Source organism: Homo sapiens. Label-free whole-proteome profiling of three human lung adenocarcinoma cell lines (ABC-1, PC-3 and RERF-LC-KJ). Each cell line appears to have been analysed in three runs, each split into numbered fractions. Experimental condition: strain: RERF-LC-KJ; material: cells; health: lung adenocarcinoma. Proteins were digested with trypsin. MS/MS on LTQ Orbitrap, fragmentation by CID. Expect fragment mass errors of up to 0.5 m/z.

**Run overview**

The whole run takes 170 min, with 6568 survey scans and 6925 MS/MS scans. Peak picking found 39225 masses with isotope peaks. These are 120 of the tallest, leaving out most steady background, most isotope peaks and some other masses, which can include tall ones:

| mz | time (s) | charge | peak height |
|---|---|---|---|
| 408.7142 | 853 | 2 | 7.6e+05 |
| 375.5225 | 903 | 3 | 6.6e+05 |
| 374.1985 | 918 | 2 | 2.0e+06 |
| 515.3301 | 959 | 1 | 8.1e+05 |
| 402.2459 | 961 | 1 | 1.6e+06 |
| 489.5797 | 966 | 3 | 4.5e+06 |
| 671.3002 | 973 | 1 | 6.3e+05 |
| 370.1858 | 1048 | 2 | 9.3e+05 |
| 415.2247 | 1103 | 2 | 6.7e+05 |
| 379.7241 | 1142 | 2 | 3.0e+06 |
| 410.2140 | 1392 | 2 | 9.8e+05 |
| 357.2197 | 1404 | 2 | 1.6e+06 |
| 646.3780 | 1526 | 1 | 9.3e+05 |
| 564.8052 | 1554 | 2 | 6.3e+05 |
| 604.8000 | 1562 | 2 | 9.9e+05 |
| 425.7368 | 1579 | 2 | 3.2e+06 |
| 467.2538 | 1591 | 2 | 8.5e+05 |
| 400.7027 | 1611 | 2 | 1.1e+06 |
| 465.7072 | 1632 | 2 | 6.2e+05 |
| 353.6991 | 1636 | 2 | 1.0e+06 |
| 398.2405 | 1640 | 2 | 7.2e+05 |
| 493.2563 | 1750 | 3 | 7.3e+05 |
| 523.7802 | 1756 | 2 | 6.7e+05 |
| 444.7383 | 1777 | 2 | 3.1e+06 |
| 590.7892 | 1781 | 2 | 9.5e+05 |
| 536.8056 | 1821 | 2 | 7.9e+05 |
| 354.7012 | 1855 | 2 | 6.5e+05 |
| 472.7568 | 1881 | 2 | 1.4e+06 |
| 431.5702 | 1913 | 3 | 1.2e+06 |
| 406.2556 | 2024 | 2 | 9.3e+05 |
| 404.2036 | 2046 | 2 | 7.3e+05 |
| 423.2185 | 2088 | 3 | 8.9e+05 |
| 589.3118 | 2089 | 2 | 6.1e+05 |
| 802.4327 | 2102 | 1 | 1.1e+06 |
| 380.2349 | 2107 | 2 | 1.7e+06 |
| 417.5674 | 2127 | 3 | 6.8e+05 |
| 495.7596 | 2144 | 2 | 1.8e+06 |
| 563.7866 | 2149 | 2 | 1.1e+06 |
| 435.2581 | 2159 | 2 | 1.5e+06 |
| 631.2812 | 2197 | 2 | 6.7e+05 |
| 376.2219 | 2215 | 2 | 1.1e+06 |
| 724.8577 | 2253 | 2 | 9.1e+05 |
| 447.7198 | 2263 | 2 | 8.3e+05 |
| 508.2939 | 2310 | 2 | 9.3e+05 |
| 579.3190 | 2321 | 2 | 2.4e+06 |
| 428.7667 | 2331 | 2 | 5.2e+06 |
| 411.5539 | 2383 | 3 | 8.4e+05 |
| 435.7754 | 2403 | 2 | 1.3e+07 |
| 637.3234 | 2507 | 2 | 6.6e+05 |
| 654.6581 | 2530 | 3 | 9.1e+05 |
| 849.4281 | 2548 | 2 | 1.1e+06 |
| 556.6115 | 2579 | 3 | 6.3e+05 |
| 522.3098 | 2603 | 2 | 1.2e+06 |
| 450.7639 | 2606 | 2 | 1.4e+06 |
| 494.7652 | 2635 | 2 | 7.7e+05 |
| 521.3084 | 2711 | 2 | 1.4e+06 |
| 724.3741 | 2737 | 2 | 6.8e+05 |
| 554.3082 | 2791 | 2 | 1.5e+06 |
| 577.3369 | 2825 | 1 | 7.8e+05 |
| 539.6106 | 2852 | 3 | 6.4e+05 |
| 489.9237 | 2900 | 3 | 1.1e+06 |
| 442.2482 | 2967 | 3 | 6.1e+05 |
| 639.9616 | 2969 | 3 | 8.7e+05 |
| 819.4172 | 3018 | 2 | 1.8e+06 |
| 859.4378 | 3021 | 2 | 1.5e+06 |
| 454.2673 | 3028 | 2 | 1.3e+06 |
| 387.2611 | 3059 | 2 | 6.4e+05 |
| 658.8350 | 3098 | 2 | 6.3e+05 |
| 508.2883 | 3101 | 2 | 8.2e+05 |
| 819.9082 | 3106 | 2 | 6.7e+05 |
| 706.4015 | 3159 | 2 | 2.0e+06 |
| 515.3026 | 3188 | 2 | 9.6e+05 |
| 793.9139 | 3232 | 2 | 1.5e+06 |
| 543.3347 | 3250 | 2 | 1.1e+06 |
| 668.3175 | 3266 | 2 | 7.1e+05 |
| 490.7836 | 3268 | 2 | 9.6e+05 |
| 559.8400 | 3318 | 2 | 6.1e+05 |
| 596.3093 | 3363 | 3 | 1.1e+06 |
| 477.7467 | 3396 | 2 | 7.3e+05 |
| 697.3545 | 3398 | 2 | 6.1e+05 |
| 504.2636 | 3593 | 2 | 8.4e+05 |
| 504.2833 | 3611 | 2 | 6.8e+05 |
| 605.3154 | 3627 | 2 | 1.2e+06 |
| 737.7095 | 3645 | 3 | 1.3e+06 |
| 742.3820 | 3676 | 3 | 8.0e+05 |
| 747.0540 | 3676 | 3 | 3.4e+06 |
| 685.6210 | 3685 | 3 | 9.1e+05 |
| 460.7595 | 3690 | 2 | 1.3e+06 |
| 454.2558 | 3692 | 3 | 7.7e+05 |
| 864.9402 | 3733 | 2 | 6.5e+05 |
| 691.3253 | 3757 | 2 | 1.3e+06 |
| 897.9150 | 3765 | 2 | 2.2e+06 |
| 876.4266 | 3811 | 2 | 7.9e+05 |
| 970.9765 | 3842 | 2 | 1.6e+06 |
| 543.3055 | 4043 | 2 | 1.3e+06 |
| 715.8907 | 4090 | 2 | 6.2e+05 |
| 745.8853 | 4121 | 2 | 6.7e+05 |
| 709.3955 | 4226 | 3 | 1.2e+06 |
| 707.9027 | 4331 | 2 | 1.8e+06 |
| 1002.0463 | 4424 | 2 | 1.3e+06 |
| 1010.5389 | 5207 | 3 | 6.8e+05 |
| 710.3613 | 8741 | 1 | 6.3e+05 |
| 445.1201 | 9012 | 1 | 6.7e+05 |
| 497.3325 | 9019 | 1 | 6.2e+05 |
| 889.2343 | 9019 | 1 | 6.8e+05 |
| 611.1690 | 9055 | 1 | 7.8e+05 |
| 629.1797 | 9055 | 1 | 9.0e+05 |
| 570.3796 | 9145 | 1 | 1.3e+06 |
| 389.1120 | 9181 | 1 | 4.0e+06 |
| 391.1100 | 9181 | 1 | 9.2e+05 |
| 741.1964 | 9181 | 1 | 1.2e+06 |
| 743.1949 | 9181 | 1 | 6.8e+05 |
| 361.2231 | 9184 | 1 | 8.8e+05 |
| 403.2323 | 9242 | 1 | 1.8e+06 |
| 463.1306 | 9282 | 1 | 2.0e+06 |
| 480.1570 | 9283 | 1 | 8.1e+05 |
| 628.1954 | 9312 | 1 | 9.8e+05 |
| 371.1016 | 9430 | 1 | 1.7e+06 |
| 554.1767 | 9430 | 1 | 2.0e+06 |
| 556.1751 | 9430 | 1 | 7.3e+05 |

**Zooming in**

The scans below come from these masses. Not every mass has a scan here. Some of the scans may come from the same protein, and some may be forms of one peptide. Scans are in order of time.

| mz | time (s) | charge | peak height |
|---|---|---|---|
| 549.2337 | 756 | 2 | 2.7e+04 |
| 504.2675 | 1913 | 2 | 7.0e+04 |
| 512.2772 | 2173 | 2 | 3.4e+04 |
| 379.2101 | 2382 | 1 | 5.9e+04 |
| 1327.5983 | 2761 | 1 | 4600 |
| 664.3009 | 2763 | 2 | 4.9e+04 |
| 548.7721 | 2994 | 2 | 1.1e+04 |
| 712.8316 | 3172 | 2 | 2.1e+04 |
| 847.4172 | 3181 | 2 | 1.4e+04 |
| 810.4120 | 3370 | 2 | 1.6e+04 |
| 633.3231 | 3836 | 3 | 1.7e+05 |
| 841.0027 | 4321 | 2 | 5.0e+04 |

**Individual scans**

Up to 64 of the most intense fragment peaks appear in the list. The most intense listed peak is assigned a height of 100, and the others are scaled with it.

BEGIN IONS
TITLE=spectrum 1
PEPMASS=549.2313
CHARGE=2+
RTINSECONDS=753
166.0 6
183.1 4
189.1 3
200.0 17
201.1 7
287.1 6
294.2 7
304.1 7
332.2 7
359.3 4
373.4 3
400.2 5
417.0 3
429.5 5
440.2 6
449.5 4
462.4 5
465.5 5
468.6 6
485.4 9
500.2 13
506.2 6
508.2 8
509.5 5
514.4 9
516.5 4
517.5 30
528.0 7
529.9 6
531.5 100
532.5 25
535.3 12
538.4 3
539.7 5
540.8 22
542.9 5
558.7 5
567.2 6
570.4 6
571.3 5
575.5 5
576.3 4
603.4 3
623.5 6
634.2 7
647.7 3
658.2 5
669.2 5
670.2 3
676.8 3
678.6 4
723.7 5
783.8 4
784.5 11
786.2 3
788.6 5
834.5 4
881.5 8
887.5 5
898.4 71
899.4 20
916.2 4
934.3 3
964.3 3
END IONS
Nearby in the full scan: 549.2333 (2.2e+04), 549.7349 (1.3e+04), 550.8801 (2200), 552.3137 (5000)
Annotated peaks: 183.1 [b2-NH3], 200.0 [b2], 294.2 [y2], 500.2 [a5], 570.4 [y4], 784.5 [y6], 881.5 [y7-NH3], 898.4 [y7], 899.4 [y7 13C]
Best candidate: AQNDVM[Oxidation]EM[Oxidation]K
Match probability: 90%

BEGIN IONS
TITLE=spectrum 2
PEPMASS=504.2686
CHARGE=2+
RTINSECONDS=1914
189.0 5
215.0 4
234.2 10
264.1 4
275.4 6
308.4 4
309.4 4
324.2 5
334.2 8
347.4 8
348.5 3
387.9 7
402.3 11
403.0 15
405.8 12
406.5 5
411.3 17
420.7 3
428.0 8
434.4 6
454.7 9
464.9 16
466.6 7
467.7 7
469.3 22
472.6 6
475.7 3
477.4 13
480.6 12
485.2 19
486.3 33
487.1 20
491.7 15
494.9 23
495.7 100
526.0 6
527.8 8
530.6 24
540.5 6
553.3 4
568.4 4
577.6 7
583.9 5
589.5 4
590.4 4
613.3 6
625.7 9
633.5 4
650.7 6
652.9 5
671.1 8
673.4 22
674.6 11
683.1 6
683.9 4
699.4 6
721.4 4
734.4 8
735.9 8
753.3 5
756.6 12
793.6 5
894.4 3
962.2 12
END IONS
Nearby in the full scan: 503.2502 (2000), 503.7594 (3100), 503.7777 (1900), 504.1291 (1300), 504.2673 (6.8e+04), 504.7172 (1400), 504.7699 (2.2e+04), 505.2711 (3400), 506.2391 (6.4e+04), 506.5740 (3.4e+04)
Annotated peaks: no ion series assigned
Best candidate: no peptide assigned

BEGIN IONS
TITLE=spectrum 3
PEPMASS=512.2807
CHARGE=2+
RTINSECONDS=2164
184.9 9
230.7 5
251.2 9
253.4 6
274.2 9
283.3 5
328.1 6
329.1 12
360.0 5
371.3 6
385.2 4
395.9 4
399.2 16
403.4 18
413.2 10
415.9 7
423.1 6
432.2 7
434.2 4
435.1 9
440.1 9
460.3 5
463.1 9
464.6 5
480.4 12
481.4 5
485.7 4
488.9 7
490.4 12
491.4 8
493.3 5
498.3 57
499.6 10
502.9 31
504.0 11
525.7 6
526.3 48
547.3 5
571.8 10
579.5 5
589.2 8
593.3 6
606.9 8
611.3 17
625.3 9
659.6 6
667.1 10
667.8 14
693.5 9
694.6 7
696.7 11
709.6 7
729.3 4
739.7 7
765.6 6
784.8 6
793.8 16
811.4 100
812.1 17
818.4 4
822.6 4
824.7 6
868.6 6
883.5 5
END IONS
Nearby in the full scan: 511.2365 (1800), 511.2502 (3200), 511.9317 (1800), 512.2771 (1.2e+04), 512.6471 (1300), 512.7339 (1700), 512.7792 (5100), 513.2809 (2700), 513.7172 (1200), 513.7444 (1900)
Annotated peaks: 328.1 [b3], 399.2 [b4], 413.2 [y3], 480.4 [b5-H2O], 481.4 [b5-H2O 13C], 498.3 [b5], 502.9 [parent-H2O²⁺], 526.3 [y4], 593.3 [b6-H2O], 611.3 [b6], 625.3 [y5], 811.4 [y7]
Best candidate: IVDAVIQEH
Match probability: 99%

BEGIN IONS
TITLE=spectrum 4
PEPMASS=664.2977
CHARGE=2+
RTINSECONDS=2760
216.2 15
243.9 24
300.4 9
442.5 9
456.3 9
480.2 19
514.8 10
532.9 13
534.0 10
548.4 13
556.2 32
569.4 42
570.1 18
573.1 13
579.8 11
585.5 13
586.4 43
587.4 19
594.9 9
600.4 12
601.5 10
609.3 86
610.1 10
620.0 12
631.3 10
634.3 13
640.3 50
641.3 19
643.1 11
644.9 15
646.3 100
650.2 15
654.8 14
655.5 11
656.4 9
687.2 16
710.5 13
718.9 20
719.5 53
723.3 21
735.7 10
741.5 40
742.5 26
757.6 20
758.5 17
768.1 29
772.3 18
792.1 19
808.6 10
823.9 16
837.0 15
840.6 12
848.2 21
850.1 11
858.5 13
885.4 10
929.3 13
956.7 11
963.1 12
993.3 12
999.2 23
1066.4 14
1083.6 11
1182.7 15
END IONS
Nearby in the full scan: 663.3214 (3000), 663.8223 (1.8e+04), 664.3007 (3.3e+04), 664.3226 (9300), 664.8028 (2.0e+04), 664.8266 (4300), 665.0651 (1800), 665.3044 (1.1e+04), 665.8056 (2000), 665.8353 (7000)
Annotated peaks: 480.2 [y5], 556.2 [b5], 609.3 [y6], 655.5 [parent-H2O²⁺], 719.5 [b6], 772.3 [y7], 848.2 [b7], 885.4 [y8]
Best candidate: VDEVLYEDSSTA
Match probability: 90%

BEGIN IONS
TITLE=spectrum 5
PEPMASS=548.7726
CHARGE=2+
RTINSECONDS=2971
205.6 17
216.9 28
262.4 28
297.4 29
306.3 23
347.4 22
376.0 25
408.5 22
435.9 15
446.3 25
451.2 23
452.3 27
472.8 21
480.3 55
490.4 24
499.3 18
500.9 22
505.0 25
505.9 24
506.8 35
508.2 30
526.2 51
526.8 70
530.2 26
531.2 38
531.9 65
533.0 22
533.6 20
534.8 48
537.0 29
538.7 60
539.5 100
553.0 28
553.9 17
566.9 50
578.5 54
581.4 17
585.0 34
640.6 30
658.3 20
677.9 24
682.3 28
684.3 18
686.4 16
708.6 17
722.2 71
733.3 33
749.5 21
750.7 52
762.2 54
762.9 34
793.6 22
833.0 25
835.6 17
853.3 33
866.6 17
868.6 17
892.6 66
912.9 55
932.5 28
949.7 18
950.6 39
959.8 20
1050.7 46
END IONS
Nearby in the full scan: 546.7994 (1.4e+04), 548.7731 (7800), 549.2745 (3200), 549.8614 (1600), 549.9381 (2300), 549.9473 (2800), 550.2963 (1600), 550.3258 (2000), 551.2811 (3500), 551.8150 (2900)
Annotated peaks: 262.4 [b3], 347.4 [y3], 490.4 [b5], 722.2 [y6], 835.6 [y7], 892.6 [y8], 932.5 [b9-H2O or y9-NH3], 949.7 [y9], 950.6 [b9]
Best candidate: FGGLDM[Oxidation]LAEK
Match probability: 99%

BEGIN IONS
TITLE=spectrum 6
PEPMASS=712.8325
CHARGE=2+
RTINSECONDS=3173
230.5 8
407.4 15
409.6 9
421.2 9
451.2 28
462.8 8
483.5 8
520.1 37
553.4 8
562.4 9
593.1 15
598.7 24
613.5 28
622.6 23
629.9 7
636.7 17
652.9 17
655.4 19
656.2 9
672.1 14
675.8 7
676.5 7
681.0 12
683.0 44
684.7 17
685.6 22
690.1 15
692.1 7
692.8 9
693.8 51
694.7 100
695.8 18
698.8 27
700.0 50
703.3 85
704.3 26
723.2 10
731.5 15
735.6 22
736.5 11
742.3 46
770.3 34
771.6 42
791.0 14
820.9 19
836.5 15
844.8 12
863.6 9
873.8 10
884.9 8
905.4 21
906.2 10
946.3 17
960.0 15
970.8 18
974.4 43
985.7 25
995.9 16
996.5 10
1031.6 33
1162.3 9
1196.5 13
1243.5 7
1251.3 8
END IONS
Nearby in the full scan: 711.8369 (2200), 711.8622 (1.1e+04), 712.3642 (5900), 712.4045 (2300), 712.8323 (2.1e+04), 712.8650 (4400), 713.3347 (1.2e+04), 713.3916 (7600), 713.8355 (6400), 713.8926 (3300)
Annotated peaks: 421.2 [b4], 451.2 [y4], 520.1 [b5], 655.4 [y6 or a6], 742.3 [y7], 770.3 [b7], 905.4 [y8], 906.2 [y8 13C], 974.4 [b9], 1031.6 [b10], 1243.5 [b12]
Best candidate: HIGLVYSGM[Oxidation]GPDY
Match probability: 99%

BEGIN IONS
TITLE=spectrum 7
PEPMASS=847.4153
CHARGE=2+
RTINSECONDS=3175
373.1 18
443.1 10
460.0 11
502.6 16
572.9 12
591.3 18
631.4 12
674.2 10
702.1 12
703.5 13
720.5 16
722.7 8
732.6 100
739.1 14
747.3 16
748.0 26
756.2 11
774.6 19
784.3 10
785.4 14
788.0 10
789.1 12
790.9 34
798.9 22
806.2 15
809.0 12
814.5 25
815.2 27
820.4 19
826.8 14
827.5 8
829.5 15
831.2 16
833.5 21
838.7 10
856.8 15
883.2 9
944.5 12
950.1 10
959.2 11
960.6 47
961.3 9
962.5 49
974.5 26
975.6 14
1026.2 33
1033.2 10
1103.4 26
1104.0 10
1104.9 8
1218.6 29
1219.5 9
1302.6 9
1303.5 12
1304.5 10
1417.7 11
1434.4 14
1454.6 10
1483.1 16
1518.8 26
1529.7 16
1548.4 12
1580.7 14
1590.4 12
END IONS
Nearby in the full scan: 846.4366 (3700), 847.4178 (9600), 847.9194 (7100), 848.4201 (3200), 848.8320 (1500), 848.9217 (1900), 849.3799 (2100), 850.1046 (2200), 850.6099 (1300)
Annotated peaks: 373.1 [y3], 591.3 [b5], 631.4 [y5], 720.5 [b6], 732.6 [y6], 790.9 [y13²⁺], 833.5 [b7], 838.7 [parent-H2O²⁺], 944.5 [b8-H2O], 962.5 [b8], 974.5 [y8], 975.6 [y8 13C], 1218.6 [y10], 1219.5 [y10 13C], 1303.5 [b11-H2O], 1304.5 [b11-H2O 13C], 1417.7 [b12-NH3], 1529.7 [b13-H2O], 1580.7 [y13]
Best candidate: LSM[Oxidation]QDEIETEEIIK
Match probability: 99%

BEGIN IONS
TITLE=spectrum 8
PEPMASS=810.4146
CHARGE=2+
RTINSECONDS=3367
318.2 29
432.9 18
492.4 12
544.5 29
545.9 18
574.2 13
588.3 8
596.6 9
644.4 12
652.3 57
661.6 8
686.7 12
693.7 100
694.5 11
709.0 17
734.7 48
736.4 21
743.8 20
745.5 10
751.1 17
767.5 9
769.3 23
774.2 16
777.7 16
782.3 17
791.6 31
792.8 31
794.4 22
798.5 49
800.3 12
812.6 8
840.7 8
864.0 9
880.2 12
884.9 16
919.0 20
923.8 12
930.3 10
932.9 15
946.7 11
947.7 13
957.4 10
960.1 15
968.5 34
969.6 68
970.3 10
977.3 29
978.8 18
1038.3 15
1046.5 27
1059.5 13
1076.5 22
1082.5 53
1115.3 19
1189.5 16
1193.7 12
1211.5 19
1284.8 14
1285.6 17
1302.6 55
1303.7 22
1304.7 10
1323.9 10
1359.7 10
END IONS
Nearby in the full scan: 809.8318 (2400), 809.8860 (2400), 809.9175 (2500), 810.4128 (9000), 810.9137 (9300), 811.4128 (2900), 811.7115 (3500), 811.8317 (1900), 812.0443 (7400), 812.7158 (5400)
Annotated peaks: 318.2 [y3], 544.5 [y5], 652.3 [b5], 693.7 [y12²⁺], 968.5 [y9], 977.3 [b8], 1059.5 [b9-NH3], 1076.5 [b9], 1082.5 [y10], 1189.5 [b10], 1193.7 [y11-H2O], 1211.5 [y11], 1285.6 [b11-NH3], 1302.6 [b11], 1303.7 [b11 13C], 1359.7 [b12]
Best candidate: AYC[+71.0371]ENPDIVLIGNK
Match probability: 90%

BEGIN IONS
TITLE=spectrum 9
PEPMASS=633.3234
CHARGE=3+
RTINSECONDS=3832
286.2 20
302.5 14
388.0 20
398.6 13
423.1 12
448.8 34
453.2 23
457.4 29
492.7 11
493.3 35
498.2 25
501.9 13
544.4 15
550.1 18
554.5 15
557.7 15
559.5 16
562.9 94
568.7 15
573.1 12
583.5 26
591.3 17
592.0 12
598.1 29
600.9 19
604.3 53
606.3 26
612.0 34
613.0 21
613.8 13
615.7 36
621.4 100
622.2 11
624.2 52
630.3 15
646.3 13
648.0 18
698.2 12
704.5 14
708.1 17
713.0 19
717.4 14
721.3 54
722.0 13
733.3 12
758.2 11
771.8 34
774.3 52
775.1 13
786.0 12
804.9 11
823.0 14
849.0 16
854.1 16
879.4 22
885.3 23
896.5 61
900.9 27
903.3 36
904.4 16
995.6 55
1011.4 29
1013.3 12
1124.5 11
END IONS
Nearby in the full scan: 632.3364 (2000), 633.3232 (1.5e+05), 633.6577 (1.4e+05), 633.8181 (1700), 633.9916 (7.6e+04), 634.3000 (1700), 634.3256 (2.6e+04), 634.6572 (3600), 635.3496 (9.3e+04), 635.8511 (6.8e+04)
Annotated peaks: 286.2 [b3], 448.8 [y7²⁺], 498.2 [y8²⁺], 501.9 [b10²⁺], 604.3 [y5], 648.0 [b12²⁺], 879.4 [y7-NH3], 896.5 [y7], 903.3 [b9], 904.4 [b9 13C], 995.6 [y8]
Best candidate: IGDFGLATKVEYDGERK
Match probability: 85%

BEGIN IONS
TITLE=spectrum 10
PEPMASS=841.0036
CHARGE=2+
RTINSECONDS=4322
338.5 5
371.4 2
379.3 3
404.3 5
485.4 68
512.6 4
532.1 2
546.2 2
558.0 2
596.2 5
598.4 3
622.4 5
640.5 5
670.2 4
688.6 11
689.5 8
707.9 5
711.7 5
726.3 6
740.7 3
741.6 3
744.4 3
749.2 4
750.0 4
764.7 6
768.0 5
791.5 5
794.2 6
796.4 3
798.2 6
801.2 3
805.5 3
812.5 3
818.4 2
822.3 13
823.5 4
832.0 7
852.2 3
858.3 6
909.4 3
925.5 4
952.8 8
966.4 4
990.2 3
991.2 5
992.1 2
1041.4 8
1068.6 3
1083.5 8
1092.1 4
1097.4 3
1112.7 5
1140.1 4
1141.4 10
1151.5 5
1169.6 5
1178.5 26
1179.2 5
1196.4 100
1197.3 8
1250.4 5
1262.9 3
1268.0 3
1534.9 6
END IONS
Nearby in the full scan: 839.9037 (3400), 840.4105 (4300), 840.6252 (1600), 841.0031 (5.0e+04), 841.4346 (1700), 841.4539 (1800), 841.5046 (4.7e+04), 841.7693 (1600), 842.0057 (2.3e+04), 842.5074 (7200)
Annotated peaks: 485.4 [y4], 598.4 [y5], 622.4 [b7-H2O], 640.5 [b7], 791.5 [y15²⁺], 832.0 [parent-H2O²⁺], 1083.5 [b11], 1112.7 [y10], 1151.5 [y11-H2O], 1169.6 [y11], 1178.5 [b12-H2O], 1196.4 [b12], 1197.3 [b12 13C], 1534.9 [b15]
Best candidate: VTLVVGASQDIIPQLK
Match probability: 99%

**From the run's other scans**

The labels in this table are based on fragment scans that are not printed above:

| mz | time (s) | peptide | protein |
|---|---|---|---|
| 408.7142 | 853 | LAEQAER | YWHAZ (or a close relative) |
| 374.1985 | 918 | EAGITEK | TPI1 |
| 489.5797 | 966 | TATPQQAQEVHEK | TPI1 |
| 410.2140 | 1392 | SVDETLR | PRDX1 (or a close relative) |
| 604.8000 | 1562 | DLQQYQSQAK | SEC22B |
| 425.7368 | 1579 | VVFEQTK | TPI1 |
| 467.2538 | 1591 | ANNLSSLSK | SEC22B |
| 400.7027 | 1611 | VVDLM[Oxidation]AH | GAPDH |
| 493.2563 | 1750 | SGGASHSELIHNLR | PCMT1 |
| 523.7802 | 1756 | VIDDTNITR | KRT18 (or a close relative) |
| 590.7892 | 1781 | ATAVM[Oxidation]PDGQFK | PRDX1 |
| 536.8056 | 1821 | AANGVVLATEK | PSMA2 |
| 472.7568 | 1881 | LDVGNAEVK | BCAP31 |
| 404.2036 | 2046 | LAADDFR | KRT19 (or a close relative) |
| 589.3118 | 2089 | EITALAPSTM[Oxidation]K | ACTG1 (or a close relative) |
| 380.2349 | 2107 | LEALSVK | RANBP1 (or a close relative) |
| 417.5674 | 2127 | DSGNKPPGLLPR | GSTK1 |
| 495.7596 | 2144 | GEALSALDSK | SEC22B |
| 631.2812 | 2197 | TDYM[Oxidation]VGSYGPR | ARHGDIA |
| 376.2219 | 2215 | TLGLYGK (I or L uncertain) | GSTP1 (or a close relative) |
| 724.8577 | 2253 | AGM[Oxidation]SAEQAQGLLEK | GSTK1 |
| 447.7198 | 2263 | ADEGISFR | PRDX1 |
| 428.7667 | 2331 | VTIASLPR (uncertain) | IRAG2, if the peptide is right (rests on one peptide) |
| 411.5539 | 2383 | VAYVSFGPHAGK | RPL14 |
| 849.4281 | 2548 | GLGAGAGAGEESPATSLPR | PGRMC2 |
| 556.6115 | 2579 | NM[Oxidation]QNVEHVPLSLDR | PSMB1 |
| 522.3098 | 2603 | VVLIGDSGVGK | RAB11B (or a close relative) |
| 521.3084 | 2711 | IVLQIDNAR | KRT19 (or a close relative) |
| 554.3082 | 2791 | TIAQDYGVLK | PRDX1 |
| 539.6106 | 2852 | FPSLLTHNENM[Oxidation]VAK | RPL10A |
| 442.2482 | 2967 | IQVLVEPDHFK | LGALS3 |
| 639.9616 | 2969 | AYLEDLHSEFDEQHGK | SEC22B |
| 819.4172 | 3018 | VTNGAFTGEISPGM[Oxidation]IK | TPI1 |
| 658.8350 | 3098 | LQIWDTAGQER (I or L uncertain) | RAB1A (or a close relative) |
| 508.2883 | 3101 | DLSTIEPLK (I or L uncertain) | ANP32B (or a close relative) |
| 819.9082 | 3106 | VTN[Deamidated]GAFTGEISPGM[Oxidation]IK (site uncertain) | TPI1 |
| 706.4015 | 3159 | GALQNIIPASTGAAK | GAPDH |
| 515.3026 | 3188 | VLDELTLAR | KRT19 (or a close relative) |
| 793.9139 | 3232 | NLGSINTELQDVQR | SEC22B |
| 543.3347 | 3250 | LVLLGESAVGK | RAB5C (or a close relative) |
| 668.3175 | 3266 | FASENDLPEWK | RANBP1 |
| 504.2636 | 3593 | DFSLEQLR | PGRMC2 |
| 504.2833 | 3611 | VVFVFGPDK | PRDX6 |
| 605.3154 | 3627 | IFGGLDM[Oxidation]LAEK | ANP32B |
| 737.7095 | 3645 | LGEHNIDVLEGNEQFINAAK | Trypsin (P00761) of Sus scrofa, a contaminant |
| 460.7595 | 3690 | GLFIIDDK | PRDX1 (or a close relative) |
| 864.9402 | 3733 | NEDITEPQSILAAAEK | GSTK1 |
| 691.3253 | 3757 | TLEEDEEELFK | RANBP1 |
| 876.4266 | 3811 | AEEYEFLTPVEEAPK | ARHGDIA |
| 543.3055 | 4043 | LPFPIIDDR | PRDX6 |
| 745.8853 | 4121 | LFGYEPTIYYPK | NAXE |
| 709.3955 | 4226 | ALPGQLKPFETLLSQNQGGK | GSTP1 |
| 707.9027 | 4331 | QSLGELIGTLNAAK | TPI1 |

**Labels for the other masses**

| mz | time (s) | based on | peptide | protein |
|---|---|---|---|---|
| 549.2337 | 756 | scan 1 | AQNDVM[Oxidation]EM[Oxidation]K | BCAP29 |
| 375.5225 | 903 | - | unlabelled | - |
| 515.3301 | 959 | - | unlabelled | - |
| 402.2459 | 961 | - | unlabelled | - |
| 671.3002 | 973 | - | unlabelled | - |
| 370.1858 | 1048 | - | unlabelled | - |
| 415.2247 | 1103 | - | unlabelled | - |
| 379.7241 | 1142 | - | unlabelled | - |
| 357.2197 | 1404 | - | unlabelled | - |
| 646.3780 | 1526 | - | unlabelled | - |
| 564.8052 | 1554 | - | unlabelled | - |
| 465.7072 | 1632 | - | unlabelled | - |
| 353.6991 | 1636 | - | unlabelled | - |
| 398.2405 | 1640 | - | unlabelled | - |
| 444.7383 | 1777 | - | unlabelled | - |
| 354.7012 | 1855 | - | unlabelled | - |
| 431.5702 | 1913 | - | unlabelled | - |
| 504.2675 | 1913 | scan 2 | unlabelled | - |
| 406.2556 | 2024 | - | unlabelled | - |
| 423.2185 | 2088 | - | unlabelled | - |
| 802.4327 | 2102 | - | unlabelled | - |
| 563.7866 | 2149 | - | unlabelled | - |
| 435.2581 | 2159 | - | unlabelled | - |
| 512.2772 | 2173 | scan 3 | IVDAVIQEH | COMT |
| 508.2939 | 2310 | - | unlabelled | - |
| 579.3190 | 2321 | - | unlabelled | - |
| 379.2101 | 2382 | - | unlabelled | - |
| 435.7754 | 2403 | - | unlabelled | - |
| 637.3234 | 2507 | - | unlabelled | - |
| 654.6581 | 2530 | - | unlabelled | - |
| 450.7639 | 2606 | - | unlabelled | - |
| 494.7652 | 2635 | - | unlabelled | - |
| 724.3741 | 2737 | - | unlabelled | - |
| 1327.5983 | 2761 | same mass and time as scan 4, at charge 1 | VDEVLYEDSSTA | MTHFS |
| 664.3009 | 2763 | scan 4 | VDEVLYEDSSTA | MTHFS |
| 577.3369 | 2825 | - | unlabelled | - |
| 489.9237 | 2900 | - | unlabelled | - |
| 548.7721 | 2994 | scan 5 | FGGLDM[Oxidation]LAEK | ANP32B |
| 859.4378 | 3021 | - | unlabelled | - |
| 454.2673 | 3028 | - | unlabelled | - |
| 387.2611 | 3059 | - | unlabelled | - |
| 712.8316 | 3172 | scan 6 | HIGLVYSGM[Oxidation]GPDY | PSMA2 |
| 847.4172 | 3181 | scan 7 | LSM[Oxidation]QDEIETEEIIK | MTHFS |
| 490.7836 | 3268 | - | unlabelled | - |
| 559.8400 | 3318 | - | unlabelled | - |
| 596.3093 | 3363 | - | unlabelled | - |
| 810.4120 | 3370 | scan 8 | AYC[+71.0371]ENPDIVLIGNK | RAB27B |
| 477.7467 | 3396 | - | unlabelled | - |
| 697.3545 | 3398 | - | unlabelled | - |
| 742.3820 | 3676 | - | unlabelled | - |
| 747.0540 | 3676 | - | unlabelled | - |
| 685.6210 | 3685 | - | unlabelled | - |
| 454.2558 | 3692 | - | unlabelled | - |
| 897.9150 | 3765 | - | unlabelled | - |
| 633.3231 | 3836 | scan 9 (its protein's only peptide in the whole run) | IGDFGLATKVEYDGERK | PLK1 (rests on one peptide) |
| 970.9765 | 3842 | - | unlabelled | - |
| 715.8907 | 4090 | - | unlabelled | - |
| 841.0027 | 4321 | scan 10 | VTLVVGASQDIIPQLK | COMT |
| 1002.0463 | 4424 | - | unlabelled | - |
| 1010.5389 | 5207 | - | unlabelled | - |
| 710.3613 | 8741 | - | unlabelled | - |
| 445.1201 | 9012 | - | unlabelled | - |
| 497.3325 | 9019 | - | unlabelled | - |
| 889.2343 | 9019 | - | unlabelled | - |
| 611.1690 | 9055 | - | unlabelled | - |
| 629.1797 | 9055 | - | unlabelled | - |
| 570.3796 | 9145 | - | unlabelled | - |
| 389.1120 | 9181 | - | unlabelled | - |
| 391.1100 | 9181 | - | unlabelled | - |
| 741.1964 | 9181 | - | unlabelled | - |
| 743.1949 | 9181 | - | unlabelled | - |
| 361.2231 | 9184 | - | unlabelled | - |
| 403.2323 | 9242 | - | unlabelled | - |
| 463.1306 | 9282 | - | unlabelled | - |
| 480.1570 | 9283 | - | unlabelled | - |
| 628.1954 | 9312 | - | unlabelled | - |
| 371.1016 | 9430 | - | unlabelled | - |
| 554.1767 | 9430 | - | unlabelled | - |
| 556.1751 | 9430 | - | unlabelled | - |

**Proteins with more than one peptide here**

- Scans 3 and 10: 2 peptides of Catechol O-methyltransferase (COMT, P21964). These scans cover residues 99-107 and 162-177 of its 271 residues.
- Scans 4 and 7: 2 peptides of 5-formyltetrahydrofolate cyclo-ligase (MTHFS, P49914). These scans cover residues 56-69 and 192-203 of its 203 residues.